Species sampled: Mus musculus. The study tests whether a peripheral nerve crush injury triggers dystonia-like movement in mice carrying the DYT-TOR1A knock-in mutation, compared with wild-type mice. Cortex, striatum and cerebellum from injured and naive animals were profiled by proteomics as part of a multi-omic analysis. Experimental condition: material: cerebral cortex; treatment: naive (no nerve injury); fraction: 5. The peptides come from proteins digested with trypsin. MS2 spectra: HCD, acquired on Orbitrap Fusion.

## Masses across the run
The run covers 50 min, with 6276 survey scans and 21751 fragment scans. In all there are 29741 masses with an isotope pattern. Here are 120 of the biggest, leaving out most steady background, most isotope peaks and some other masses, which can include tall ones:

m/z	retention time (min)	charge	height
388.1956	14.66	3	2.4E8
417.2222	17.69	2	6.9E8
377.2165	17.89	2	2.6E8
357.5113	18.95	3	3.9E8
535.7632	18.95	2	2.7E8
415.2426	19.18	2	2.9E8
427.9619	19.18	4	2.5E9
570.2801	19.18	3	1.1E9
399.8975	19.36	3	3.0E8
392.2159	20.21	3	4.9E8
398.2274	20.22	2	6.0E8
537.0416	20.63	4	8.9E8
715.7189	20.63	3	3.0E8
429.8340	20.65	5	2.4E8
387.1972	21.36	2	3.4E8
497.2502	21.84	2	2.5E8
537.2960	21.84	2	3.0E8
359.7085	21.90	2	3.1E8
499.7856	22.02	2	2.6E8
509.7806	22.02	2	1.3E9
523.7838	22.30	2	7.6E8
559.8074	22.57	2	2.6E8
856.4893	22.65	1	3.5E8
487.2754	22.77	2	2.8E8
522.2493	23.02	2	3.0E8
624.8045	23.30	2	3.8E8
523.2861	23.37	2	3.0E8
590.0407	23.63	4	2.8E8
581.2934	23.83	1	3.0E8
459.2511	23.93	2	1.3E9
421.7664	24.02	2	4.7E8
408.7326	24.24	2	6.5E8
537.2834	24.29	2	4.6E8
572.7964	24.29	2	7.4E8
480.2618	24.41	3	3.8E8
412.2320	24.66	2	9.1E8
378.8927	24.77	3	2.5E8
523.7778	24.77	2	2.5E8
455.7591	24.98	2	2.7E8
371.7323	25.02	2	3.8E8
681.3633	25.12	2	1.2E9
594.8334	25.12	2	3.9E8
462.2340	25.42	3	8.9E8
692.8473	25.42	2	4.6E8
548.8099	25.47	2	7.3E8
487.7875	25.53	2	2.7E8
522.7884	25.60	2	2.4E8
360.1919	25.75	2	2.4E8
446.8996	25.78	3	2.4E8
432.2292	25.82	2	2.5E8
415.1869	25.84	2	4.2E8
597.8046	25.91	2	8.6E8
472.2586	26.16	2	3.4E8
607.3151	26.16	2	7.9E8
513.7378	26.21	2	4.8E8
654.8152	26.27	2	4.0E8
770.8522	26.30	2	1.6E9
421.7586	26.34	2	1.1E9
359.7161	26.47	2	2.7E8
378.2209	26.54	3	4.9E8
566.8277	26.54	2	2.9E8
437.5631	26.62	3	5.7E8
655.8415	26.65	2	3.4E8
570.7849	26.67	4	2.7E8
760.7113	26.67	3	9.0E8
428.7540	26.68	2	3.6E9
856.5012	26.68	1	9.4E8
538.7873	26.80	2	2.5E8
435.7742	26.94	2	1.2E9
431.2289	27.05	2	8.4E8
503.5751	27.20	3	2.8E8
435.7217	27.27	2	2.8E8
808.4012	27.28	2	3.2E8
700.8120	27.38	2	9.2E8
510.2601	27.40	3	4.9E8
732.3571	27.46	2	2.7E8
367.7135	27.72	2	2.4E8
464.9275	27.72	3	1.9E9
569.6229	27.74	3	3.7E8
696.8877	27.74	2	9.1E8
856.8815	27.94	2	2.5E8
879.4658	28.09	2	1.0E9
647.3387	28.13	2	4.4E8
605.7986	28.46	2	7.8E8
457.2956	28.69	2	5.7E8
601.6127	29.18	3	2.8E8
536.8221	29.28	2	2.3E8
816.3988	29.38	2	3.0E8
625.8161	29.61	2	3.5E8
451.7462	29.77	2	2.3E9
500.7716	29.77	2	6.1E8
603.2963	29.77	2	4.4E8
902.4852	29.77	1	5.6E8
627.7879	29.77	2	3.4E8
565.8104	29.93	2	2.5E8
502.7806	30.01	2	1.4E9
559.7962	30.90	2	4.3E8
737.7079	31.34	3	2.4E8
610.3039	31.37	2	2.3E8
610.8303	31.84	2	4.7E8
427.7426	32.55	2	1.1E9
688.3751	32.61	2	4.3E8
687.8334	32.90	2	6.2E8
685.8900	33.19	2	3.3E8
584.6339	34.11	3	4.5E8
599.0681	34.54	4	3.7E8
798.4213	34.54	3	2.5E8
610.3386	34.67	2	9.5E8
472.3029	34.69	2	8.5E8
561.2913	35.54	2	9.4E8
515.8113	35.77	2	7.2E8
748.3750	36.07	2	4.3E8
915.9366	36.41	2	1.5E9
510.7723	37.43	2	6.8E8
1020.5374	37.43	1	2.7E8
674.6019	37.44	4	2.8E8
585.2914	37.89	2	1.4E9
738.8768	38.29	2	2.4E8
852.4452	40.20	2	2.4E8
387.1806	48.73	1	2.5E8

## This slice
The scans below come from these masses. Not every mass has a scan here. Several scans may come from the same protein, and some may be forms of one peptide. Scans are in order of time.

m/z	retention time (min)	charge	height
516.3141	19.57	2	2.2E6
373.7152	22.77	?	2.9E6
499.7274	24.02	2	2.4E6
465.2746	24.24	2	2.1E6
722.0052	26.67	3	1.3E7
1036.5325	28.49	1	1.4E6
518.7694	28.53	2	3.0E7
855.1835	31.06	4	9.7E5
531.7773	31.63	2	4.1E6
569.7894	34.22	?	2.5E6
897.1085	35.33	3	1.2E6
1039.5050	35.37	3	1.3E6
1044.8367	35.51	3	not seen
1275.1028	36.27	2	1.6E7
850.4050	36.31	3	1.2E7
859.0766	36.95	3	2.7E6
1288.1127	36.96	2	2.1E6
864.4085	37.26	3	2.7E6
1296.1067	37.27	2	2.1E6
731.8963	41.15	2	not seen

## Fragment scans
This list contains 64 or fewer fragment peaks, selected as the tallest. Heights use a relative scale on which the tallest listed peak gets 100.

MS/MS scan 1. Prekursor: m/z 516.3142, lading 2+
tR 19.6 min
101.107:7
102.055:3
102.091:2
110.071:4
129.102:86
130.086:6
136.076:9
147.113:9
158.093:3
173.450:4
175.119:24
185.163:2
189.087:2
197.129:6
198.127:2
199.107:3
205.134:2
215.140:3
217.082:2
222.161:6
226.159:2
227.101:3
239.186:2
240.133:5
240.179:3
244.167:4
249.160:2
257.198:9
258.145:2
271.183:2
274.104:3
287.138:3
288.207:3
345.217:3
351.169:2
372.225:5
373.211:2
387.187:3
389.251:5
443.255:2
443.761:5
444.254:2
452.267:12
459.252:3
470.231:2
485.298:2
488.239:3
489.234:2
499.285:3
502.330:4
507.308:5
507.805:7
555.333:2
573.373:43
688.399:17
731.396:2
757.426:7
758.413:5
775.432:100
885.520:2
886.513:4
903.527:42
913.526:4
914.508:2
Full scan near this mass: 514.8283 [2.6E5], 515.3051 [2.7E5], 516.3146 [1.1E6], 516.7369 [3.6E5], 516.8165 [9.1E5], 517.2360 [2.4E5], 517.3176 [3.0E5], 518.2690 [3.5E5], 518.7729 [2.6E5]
Proposed peptides: {"KKSDALTLR": "99%"}
From: V-type proton ATPase subunit D (Atp6v1d, P57746)
Peak assignments: {"a1": 101.107, "y1-NH3": 158.093, "y1": 175.119, "LT-H2O internal": 197.129, "LT internal": 215.140, "b2-H2O": 239.186, "b2": 257.198, "SDA internal": 274.104, "y3-NH3": 372.225, "SDAL internal": 387.187, "y3": 389.251, "y8²⁺": 452.267, "b4": 459.252, "y4": 502.330, "parent-H2O²⁺": 507.308, "parent-NH3²⁺": 507.805, "y5": 573.373, "y6": 688.399, "y7-H2O": 757.426, "y7": 775.432, "y8-H2O": 885.520, "y8": 903.527}

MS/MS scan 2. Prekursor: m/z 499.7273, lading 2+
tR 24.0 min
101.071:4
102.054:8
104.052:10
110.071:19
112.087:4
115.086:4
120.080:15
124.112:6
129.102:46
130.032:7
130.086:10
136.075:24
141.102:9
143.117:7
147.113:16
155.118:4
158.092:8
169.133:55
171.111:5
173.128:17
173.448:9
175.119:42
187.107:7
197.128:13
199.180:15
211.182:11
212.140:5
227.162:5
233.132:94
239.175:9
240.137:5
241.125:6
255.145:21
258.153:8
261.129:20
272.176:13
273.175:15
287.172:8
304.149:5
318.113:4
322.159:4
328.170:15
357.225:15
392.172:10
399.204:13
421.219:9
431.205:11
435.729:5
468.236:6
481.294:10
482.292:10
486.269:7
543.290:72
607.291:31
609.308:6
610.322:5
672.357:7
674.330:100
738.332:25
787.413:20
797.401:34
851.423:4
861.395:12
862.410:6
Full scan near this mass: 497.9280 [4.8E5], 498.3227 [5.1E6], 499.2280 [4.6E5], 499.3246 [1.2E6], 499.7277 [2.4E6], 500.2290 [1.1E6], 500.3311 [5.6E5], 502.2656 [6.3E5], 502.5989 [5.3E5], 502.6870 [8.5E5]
Proposed peptides: {"M[Oxidation]LMGEVM[Oxidation]R": "99%"}
From: V-type proton ATPase subunit D (Atp6v1d, P57746)
Peak assignments: {"imm(E)": 102.054, "imm(M)": 104.052, "imm(R-NH3)": 112.087, "y1-NH3": 158.092, "y1": 175.119, "b2-CH4SO": 197.128, "a2": 233.132, "b2": 261.129, "y5²⁺": 304.149, "MGE internal": 318.113, "y2": 322.159, "b3-CH4SO": 328.170, "y3-CH4SO": 357.225, "b3": 392.172, "y3": 421.219, "y4-CH4SO": 486.269, "y5-CH4SO": 543.290, "y5": 607.291, "y6-CH4SO": 674.330, "y6": 738.332, "y7-CH4SO": 787.413, "y7": 851.423}

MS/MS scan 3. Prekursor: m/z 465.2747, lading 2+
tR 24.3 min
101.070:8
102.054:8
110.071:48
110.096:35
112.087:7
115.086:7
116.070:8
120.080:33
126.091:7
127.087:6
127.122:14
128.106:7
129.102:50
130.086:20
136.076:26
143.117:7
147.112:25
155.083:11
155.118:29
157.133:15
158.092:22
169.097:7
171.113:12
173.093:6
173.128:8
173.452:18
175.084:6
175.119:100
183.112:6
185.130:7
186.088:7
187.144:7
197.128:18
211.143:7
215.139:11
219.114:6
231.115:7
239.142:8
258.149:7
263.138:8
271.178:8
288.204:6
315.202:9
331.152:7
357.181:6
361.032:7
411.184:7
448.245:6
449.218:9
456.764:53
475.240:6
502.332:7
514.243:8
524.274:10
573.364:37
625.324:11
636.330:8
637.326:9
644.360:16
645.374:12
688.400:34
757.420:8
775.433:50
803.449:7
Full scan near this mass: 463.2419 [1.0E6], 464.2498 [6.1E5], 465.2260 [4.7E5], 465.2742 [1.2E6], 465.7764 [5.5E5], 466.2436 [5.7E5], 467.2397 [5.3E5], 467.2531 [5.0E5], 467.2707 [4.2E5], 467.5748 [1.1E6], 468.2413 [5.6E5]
Relative to scan 1, the neutral mass is about 102.08 Da lighter. Shared peaks include scan 1's y1, y4, y5, y6 and y7. Shifted by that mass: scan 1's b2 to 155.118 (b1 here), b4 to 357.181 (b3 here).
Proposed peptides: {"[Delta:H(2)C(2)]-KSDALTLR": "90%"}
From: V-type proton ATPase subunit D (Atp6v1d, P57746)
Peak assignments: {"imm(R-NH3)": 112.087, "a1": 127.122, "b1": 155.118, "AL-CO internal": 157.133, "y1-NH3": 158.092, "y1": 175.119, "AL internal": 185.130, "LT-CO internal": 187.144, "LT-H2O internal": 197.128, "LT internal": 215.139, "y2-NH3": 271.178, "y2": 288.204, "b3": 357.181, "b4-NH3": 411.184, "parent-NH3²⁺": 456.764, "y4": 502.332, "b5-NH3": 524.274, "y5": 573.364, "b6-NH3": 625.324, "y6": 688.400, "y7-H2O": 757.420, "y7": 775.433}

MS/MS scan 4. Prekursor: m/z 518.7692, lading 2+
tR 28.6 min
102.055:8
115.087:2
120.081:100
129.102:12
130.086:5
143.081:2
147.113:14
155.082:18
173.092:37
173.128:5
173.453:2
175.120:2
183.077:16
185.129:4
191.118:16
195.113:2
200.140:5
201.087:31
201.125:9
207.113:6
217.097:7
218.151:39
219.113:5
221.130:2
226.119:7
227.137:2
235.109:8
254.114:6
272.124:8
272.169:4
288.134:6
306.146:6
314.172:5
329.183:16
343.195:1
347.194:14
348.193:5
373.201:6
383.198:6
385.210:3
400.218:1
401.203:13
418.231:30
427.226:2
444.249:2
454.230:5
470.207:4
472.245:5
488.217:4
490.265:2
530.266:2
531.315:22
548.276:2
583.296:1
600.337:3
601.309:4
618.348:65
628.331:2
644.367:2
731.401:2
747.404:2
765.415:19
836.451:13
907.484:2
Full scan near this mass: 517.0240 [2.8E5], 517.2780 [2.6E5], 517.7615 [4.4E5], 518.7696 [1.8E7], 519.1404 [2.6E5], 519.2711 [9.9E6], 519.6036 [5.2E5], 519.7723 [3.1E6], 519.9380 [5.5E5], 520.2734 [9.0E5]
Proposed peptides: {"EAAFSLAEAK": "99%"}
From: V-type proton ATPase subunit D (Atp6v1d, P57746)
Peak assignments: {"a1": 102.055, "AA-CO internal": 115.087, "imm(F)": 120.081, "y1-H2O": 129.102, "y1-NH3": 130.086, "AA internal": 143.081, "y1": 147.113, "a2": 173.092, "b2-H2O": 183.077, "LA internal": 185.129, "AF-CO internal": 191.118, "y2-H2O": 200.140, "b2": 201.087, "y2-NH3": 201.125, "FS-CO internal": 207.113, "FS-H2O internal": 217.097, "y2": 218.151, "AF internal": 219.113, "FS internal": 235.109, "b3-H2O": 254.114, "b3": 272.124, "AFS-H2O internal": 288.134, "AFS internal": 306.146, "LAE internal": 314.172, "y3-H2O": 329.183, "y3": 347.194, "FSL internal": 348.193, "LAEA internal": 385.210, "y4-H2O": 400.218, "y4-NH3": 401.203, "y4": 418.231, "b5-H2O": 488.217, "y5": 531.315, "y6-H2O": 600.337, "y6": 618.348, "y7-H2O": 747.404, "y7": 765.415, "y8": 836.451, "y9": 907.484}

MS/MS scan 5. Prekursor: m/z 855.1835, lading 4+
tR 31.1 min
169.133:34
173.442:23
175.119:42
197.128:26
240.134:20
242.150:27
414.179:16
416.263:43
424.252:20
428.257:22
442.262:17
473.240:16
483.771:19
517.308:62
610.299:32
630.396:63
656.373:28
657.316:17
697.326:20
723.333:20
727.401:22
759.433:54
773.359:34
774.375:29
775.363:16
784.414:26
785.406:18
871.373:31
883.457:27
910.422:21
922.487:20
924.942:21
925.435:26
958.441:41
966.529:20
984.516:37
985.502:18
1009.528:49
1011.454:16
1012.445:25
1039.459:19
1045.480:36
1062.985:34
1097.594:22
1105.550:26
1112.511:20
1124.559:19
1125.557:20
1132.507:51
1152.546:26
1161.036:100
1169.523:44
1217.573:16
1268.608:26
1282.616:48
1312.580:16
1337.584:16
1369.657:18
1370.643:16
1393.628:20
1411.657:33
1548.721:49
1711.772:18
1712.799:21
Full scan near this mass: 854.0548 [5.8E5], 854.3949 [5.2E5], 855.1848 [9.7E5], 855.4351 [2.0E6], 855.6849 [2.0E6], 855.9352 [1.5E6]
Proposed peptides: {"AKKDNVAGVTLPVFEHYHEGTDSYELTGLAR": "99%"}
From: V-type proton ATPase subunit D (Atp6v1d, P57746)
Peak assignments: {"PV-CO internal": 169.133, "y1": 175.119, "PV internal": 197.128, "GLA internal": 242.150, "FEH internal": 414.179, "y4": 416.263, "b9²⁺": 442.262, "PVFE internal": 473.240, "b10-H2O²⁺": 483.771, "y5": 517.308, "PVFEH internal": 610.299, "y6": 630.396, "b6": 656.373, "y13-H2O²⁺": 697.326, "b7": 727.401, "y7": 759.433, "PVFEHY internal": 773.359, "y20³⁺": 774.375, "y8": 922.487, "y16²⁺": 924.942, "b10-H2O": 966.529, "y9": 1009.528, "y18²⁺": 1062.985, "y19²⁺": 1112.511, "y10": 1124.559, "y10+i": 1125.557, "y20-NH3²⁺": 1152.546, "y20²⁺": 1161.036, "y21²⁺": 1217.573, "y12": 1282.616, "y13": 1411.657, "y14": 1548.721, "y15": 1711.772}

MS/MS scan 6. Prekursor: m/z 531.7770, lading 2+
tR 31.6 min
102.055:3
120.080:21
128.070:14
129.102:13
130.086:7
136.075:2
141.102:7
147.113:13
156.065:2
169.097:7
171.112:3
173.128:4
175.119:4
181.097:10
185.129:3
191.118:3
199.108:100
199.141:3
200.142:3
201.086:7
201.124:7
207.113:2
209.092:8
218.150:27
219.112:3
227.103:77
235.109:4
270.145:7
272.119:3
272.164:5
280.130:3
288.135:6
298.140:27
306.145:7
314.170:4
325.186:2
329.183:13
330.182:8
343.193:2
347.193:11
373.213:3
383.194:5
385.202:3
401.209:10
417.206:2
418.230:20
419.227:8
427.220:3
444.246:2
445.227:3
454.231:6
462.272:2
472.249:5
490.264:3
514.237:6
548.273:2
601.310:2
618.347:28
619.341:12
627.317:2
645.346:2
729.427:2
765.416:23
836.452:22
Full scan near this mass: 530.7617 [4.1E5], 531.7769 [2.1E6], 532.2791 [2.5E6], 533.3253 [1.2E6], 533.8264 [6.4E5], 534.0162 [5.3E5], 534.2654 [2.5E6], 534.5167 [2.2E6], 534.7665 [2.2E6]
Compared with scan 4, this peptide measures about 26.02 Da heavier. Shared peaks include that scan's y1, y2, y3, y4, y6, y7 and y8. Moved by the same mass: that scan's b2 to 227.103, b3 to 298.140.
Proposed peptides: {"[Delta:H(2)C(2)]-EAAFSLAEAK": "90%"}
From: V-type proton ATPase subunit D (Atp6v1d, P57746)
Peak assignments: {"imm(E)": 102.055, "imm(F)": 120.080, "a1": 128.070, "y1-H2O": 129.102, "y1-NH3": 130.086, "y1": 147.113, "b1": 156.065, "LA internal": 185.129, "AF-CO internal": 191.118, "a2": 199.108, "y2-H2O": 200.142, "AE internal": 201.086, "y2-NH3": 201.124, "FS-CO internal": 207.113, "b2-H2O": 209.092, "y2": 218.150, "AF internal": 219.112, "b2": 227.103, "FS internal": 235.109, "a3": 270.145, "b3-H2O": 280.130, "AFS-H2O internal": 288.135, "b3": 298.140, "AFS internal": 306.145, "LAE internal": 314.170, "y3-H2O": 329.183, "y3": 347.193, "y4": 418.230, "AFSL internal": 419.227, "y6": 618.347, "b6-H2O": 627.317, "y7": 765.416, "y8": 836.452}

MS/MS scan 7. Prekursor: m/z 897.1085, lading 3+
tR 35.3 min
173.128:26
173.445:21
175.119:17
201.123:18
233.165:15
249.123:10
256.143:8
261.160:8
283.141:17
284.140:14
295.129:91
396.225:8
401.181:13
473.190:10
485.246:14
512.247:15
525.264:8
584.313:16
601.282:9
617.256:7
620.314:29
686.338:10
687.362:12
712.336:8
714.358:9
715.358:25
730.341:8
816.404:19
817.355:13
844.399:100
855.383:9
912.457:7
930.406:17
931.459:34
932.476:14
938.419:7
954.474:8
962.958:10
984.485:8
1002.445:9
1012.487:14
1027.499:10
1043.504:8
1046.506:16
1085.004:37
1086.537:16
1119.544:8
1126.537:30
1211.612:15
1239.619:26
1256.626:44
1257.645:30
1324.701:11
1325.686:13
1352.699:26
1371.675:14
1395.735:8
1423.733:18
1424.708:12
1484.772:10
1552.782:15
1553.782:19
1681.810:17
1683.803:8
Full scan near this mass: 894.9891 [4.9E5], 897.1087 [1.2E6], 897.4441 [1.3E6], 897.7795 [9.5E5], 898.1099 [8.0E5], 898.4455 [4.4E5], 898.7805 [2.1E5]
Proposed peptides: {"RAAGEVMEPANLLAEEKDEDLLFE": "99%"}
From: V-type proton ATPase subunit D (Atp6v1d, P57746)
Peak assignments: {"LF-CO internal": 233.165, "LF internal": 261.160, "PAN internal": 283.141, "y2": 295.129, "PANL internal": 396.225, "DEDL internal": 473.190, "b5": 485.246, "b6": 584.313, "b12²⁺": 620.314, "a7": 687.362, "b7": 715.358, "a8": 816.404, "b8": 844.399, "b18-NH3²⁺": 954.474, "b18²⁺": 962.958, "b10": 1012.487, "b19²⁺": 1027.499, "b20²⁺": 1085.004, "b11": 1126.537, "b12": 1239.619, "a13": 1324.701, "b13": 1352.699, "a14": 1395.735, "b14": 1423.733, "b15": 1552.782, "b15+i": 1553.782, "b16": 1681.810}

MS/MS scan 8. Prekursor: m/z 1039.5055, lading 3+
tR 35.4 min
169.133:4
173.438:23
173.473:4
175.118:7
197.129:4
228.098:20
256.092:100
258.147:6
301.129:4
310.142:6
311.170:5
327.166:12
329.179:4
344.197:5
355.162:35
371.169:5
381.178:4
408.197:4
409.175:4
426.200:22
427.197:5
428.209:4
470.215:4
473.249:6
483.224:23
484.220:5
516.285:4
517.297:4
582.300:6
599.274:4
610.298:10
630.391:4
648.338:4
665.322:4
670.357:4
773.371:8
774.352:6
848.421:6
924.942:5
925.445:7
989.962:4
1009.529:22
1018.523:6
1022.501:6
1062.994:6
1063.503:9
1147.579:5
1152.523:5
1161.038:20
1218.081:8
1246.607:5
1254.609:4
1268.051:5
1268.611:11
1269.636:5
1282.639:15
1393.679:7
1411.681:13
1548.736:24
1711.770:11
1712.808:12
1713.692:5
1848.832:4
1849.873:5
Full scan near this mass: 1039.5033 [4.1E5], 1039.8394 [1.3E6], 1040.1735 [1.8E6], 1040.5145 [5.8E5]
Relative to scan 5, this peptide measures about 301.21 Da lighter. Shared peaks include scan 5's y9, y12, y13, y14, y15, y16²⁺, y18²⁺ and y20²⁺. Shifted by that mass: scan 5's b6 to 355.162 (b3 here), b7 to 426.200 (b4 here).
Proposed peptides: {"[Delta:H(2)C(2)]-DNVAGVTLPVFEHYHEGTDSYELTGLAR": "90%"}
From: V-type proton ATPase subunit D (Atp6v1d, P57746)
Peak assignments: {"PV-CO internal": 169.133, "y1": 175.118, "PV internal": 197.129, "a2": 228.098, "b2": 256.092, "GVT internal": 258.147, "HY internal": 301.129, "a3": 327.166, "PVF internal": 344.197, "b3": 355.162, "b4-NH3": 409.175, "b4": 426.200, "b5": 483.224, "PVFEH internal": 610.298, "y6": 630.391, "b7-H2O": 665.322, "y16²⁺": 924.942, "y16²⁺+i": 925.445, "y9": 1009.529, "y18²⁺": 1062.994, "y18²⁺+i": 1063.503, "y20-NH3²⁺": 1152.523, "y20²⁺": 1161.038, "y12": 1282.639, "y13-H2O": 1393.679, "y13": 1411.681, "y14": 1548.736, "y15": 1711.770, "y16": 1848.832}

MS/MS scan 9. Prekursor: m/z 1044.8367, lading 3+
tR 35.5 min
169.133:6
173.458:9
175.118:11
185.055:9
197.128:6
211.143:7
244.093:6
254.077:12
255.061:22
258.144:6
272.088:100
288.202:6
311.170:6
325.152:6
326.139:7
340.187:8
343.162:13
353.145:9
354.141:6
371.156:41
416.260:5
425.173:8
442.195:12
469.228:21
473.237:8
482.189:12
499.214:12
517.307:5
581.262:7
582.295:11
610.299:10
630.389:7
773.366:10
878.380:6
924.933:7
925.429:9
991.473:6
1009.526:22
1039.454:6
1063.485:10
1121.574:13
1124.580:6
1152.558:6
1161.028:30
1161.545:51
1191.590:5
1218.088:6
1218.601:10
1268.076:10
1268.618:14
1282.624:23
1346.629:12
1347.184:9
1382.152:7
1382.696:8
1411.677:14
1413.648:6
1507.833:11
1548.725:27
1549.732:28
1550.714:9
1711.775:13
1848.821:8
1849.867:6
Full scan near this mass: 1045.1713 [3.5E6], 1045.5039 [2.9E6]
Compared with scan 8, the neutral mass is about 15.99 Da heavier. The peaks in common include that scan's y9, y12, y13, y14, y15, y16, y16²⁺ and y20²⁺. Shifted by that mass: scan 8's b2 to 272.088, b3 to 371.156, b4 to 442.195, b5 to 499.214.
Proposed peptides: {"[Acetyl]-DNVAGVTLPVFEHYHEGTDSYELTGLAR": "85%"}
From: V-type proton ATPase subunit D (Atp6v1d, P57746)
Peak assignments: {"PV-CO internal": 169.133, "y1": 175.118, "PV internal": 197.128, "LP internal": 211.143, "a2": 244.093, "b2-H2O": 254.077, "b2-NH3": 255.061, "GVT internal": 258.144, "b2": 272.088, "a3": 343.162, "b3-H2O": 353.145, "b3": 371.156, "y4": 416.260, "b4-NH3": 425.173, "b4": 442.195, "PVFE internal": 473.237, "b5-NH3": 482.189, "b5": 499.214, "y5": 517.307, "b6-NH3": 581.262, "PVFEH internal": 610.299, "y6": 630.389, "y16²⁺": 924.933, "y16²⁺+i": 925.429, "y9": 1009.526, "y20²⁺": 1161.028, "y12": 1282.624, "y13": 1411.677, "y14": 1548.725, "y14+i": 1549.732, "y15": 1711.775, "y16": 1848.821}

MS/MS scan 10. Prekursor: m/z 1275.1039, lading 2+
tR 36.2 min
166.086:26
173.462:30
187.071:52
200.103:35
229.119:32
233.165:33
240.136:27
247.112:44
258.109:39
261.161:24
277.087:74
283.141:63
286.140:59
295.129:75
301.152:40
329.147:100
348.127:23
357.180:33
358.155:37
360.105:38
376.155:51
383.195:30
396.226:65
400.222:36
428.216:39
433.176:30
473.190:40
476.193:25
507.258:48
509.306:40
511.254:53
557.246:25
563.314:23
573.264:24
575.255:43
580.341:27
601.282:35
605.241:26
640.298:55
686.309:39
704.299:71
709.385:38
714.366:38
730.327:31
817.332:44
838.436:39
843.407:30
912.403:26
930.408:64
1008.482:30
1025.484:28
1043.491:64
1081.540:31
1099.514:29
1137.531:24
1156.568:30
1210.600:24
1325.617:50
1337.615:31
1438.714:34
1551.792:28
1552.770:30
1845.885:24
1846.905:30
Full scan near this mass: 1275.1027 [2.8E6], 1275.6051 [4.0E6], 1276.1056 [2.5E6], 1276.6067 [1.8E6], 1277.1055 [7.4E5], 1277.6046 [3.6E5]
Compared with scan 7, this peptide measures about 140.11 Da lighter. Recurring here: that scan's y2. Moved by the same mass: scan 7's b7 to 575.255 (b6 here), b8 to 704.299 (b7 here), b12 to 1099.514 (b11 here).
Proposed peptides: {"AAGEVM[Oxidation]EPANLLAEEKDEDLLFE": "90%"}
From: V-type proton ATPase subunit D (Atp6v1d, P57746)
Peak assignments: {"b3": 200.103, "AGE internal": 258.109, "PAN internal": 283.141, "GEV internal": 286.140, "y2": 295.129, "a4": 301.152, "b4": 329.147, "AGEV internal": 357.180, "DED internal": 360.105, "EVM[Oxidation] internal": 376.155, "PANL internal": 396.226, "a5": 400.222, "b5": 428.216, "GEVM[Oxidation] internal": 433.176, "DEDL internal": 473.190, "PANLL internal": 509.306, "b6-CH4SO": 511.254, "b6-H2O": 557.246, "b6": 575.255, "b7-CH4SO": 640.298, "b7": 704.299, "y8": 1008.482, "b11": 1099.514, "y9": 1137.531, "y11": 1337.615, "y16": 1845.885}

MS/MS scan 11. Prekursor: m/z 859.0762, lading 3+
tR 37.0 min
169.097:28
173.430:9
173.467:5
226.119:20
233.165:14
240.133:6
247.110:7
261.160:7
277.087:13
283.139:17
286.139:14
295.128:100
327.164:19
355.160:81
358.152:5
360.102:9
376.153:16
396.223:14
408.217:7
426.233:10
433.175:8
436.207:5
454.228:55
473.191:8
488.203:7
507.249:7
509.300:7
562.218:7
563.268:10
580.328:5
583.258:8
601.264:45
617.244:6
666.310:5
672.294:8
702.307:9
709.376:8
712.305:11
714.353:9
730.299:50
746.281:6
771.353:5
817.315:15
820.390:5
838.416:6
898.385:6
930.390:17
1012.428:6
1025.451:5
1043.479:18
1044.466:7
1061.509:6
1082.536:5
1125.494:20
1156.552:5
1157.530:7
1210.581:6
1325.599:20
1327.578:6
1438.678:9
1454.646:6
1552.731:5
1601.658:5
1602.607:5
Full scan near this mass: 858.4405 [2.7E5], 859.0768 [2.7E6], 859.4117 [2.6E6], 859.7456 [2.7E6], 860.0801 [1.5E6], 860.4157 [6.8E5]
Compared with scan 10, this peptide measures about 26.01 Da heavier. The peaks in common include that scan's y2. Moved by the same mass: that scan's b3 to 226.119, b4 to 355.160, b5 to 454.228, b6 to 601.264, b7 to 730.299.
Proposed peptides: {"[Delta:H(2)C(2)]-AAGEVM[Oxidation]EPANLLAEEKDEDLLFE": "90%"}
From: V-type proton ATPase subunit D (Atp6v1d, P57746)
Peak assignments: {"b2": 169.097, "b3": 226.119, "LF-CO internal": 233.165, "VM[Oxidation] internal": 247.110, "LF internal": 261.160, "M[Oxidation]E internal": 277.087, "PAN internal": 283.139, "GEV internal": 286.139, "y2": 295.128, "a4": 327.164, "b4": 355.160, "DED internal": 360.102, "EVM[Oxidation] internal": 376.153, "PANL internal": 396.223, "y3": 408.217, "a5": 426.233, "GEVM[Oxidation] internal": 433.175, "b5": 454.228, "DEDL internal": 473.191, "b6-H2O": 583.258, "b6": 601.264, "b7-CH4SO": 666.310, "a7": 702.307, "b7-H2O": 712.305, "b7": 730.299, "b9": 898.385, "b10": 1012.428, "y18²⁺": 1061.509, "b14": 1438.678}

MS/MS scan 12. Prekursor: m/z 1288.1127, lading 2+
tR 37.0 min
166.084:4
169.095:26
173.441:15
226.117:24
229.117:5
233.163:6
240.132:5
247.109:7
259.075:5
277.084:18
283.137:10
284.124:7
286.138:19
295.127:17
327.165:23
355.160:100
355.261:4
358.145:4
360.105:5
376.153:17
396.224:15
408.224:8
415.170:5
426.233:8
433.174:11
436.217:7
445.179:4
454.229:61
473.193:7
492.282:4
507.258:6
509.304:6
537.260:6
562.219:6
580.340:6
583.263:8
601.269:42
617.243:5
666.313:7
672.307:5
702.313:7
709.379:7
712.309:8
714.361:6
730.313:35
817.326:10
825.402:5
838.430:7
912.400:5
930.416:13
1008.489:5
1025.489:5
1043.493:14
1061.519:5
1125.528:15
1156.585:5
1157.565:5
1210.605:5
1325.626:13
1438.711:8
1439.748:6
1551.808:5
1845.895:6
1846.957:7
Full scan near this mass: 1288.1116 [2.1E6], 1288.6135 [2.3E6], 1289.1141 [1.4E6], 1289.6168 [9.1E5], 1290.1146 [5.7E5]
Proposed peptides: {"[Delta:H(2)C(2)]-AAGEVM[Oxidation]EPANLLAEEKDEDLLFE": "40%"}
From: V-type proton ATPase subunit D (Atp6v1d, P57746), if the peptide is right
Peak assignments: {"b2": 169.095, "b3": 226.117, "EV internal": 229.117, "VM[Oxidation] internal": 247.109, "M[Oxidation]E-H2O internal": 259.075, "M[Oxidation]E internal": 277.084, "GEV internal": 286.138, "y2": 295.127, "a4": 327.165, "b4": 355.160, "EVM[Oxidation]-H2O internal": 358.145, "DED internal": 360.105, "EVM[Oxidation] internal": 376.153, "PANL internal": 396.224, "a5": 426.233, "GEVM[Oxidation] internal": 433.174, "b5-H2O": 436.217, "b5": 454.229, "b6-H2O": 583.263, "b6": 601.269, "b7-CH4SO": 666.313, "a7": 702.313, "b7-H2O": 712.309, "b7": 730.313, "y8": 1008.489, "y18²⁺": 1061.519, "b11": 1125.528, "b14": 1438.711, "y16": 1845.895}

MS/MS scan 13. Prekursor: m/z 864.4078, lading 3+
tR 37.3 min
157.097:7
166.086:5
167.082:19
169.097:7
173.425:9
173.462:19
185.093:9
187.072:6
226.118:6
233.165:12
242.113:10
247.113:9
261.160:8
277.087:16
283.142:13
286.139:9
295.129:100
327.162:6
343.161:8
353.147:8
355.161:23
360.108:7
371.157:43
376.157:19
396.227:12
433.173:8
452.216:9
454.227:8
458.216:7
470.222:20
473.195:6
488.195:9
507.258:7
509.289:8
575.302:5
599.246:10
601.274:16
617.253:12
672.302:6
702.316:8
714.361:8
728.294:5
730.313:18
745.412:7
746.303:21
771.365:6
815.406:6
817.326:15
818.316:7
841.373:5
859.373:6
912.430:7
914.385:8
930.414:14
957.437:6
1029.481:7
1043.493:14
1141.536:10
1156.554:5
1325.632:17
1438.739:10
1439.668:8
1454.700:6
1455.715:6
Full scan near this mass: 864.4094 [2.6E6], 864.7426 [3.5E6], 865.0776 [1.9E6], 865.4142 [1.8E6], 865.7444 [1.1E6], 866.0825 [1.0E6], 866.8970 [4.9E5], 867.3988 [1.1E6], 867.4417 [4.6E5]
Against scan 10, the neutral mass is about 42.01 Da heavier. The peaks in common include scan 10's y2. Shifted by that mass: scan 10's b3 to 242.113, b4 to 371.157, b5 to 470.222, b6 to 617.253, b7 to 746.303.
Proposed peptides: {"[Acetyl]-AAGEVM[Oxidation]EPANLLAEEKDEDLLFE": "85%"}
From: V-type proton ATPase subunit D (Atp6v1d, P57746)
Peak assignments: {"a2": 157.097, "b2-H2O": 167.082, "PA internal": 169.097, "b2": 185.093, "GE internal": 187.072, "LF-CO internal": 233.165, "b3": 242.113, "VM[Oxidation] internal": 247.113, "LF internal": 261.160, "M[Oxidation]E internal": 277.087, "PAN internal": 283.142, "GEV internal": 286.139, "y2": 295.129, "a4": 343.161, "b4-H2O": 353.147, "b4": 371.157, "EVM[Oxidation] internal": 376.157, "PANL internal": 396.227, "GEVM[Oxidation] internal": 433.173, "b5-H2O": 452.216, "b5": 470.222, "b6-H2O": 599.246, "b6": 617.253, "b7-H2O": 728.294, "b7": 746.303, "b9": 914.385, "b11": 1141.536, "b13": 1325.632, "b14": 1454.700, "b14+i": 1455.715}

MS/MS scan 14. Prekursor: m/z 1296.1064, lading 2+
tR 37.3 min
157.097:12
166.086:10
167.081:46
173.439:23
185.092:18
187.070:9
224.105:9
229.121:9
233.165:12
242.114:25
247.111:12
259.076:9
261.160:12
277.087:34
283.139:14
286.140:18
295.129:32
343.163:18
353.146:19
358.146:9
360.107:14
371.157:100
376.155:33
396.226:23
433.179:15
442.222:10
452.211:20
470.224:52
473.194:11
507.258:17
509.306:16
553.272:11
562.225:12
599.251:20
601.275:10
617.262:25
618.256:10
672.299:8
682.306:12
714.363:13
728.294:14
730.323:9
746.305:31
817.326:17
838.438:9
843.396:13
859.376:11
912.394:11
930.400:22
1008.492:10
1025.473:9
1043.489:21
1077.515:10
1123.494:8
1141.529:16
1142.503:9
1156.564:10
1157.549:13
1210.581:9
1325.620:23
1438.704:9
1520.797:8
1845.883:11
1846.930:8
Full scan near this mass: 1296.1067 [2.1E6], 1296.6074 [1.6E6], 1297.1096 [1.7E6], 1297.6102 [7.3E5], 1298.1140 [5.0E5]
Proposed peptides: {"[Acetyl]-AAGEVM[Oxidation]EPANLLAEEKDEDLLFE": "40%"}
From: V-type proton ATPase subunit D (Atp6v1d, P57746), if the peptide is right
Peak assignments: {"a2": 157.097, "b2-H2O": 167.081, "b2": 185.092, "GE internal": 187.070, "b3-H2O": 224.105, "LF-CO internal": 233.165, "b3": 242.114, "VM[Oxidation] internal": 247.111, "M[Oxidation]E-H2O internal": 259.076, "LF internal": 261.160, "M[Oxidation]E internal": 277.087, "PAN internal": 283.139, "GEV internal": 286.140, "y2": 295.129, "a4": 343.163, "b4-H2O": 353.146, "EVM[Oxidation]-H2O internal": 358.146, "DED internal": 360.107, "b4": 371.157, "EVM[Oxidation] internal": 376.155, "PANL internal": 396.226, "GEVM[Oxidation] internal": 433.179, "b5-H2O": 452.211, "b5": 470.224, "PANLL internal": 509.306, "b6-H2O": 599.251, "b6": 617.262, "b7-CH4SO": 682.306, "b7-H2O": 728.294, "b7": 746.305, "y8": 1008.492, "b11": 1141.529}

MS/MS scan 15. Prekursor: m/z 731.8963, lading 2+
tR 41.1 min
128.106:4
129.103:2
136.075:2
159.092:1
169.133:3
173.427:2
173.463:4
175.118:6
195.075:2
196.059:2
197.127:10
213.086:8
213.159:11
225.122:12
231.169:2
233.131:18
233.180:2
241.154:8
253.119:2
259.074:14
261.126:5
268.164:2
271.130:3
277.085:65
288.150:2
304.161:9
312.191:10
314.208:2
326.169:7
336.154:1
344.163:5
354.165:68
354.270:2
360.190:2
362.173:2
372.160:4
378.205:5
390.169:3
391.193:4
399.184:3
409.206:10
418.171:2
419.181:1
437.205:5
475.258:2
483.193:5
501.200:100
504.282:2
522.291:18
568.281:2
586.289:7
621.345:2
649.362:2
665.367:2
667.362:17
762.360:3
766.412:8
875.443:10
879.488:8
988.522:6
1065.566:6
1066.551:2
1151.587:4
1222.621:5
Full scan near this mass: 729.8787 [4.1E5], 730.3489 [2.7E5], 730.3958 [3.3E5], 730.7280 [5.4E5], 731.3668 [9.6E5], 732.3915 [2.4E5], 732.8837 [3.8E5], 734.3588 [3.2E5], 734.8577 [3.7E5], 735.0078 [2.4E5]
Proposed peptides: {"[Delta:H(2)C(2)]-TLAYIITELDER": "40%"}
From: V-type proton ATPase subunit D (Atp6v1d, P57746), if the peptide is right
Peak assignments: {"imm(Y)": 136.075, "y1": 175.118, "a2": 213.159, "b2": 241.154, "y2": 304.161, "b3": 312.191, "b4": 475.258, "y6": 762.360, "y7": 875.443, "y8": 988.522, "y9": 1151.587, "y10": 1222.621}

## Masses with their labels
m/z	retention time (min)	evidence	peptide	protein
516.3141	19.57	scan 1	KKSDALTLR	Atp6v1d
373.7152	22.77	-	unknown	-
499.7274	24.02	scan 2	M[Oxidation]LMGEVM[Oxidation]R	Atp6v1d
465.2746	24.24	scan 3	[Delta:H(2)C(2)]-KSDALTLR	Atp6v1d
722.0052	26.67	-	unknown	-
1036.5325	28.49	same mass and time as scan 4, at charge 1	EAAFSLAEAK	Atp6v1d
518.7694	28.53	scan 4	EAAFSLAEAK	Atp6v1d
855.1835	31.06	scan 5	AKKDNVAGVTLPVFEHYHEGTDSYELTGLAR	Atp6v1d
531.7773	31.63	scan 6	[Delta:H(2)C(2)]-EAAFSLAEAK	Atp6v1d
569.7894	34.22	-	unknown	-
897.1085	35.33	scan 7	RAAGEVMEPANLLAEEKDEDLLFE	Atp6v1d
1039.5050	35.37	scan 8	[Delta:H(2)C(2)]-DNVAGVTLPVFEHYHEGTDSYELTGLAR	Atp6v1d
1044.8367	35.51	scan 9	[Acetyl]-DNVAGVTLPVFEHYHEGTDSYELTGLAR	Atp6v1d
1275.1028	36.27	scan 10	AAGEVM[Oxidation]EPANLLAEEKDEDLLFE	Atp6v1d
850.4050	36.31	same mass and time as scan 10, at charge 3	AAGEVM[Oxidation]EPANLLAEEKDEDLLFE	Atp6v1d
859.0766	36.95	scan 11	[Delta:H(2)C(2)]-AAGEVM[Oxidation]EPANLLAEEKDEDLLFE	Atp6v1d
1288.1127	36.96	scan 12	[Delta:H(2)C(2)]-AAGEVM[Oxidation]EPANLLAEEKDEDLLFE (only a guess)	Atp6v1d, if the peptide is right
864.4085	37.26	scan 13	[Acetyl]-AAGEVM[Oxidation]EPANLLAEEKDEDLLFE	Atp6v1d
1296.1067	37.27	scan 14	[Acetyl]-AAGEVM[Oxidation]EPANLLAEEKDEDLLFE (only a guess)	Atp6v1d, if the peptide is right
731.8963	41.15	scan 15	[Delta:H(2)C(2)]-TLAYIITELDER (only a guess)	Atp6v1d, if the peptide is right

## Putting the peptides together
- Scans 1, 2, 3, 4, 5, 6, 7, 8, 9, 10, 11 and 13: 8 peptides of V-type proton ATPase subunit D (Atp6v1d, P57746). These scans cover residues 35-43, 56-73, 96-126 and 224-247 of its 247 residues. Scans 12, 14 and 15 may belong here too.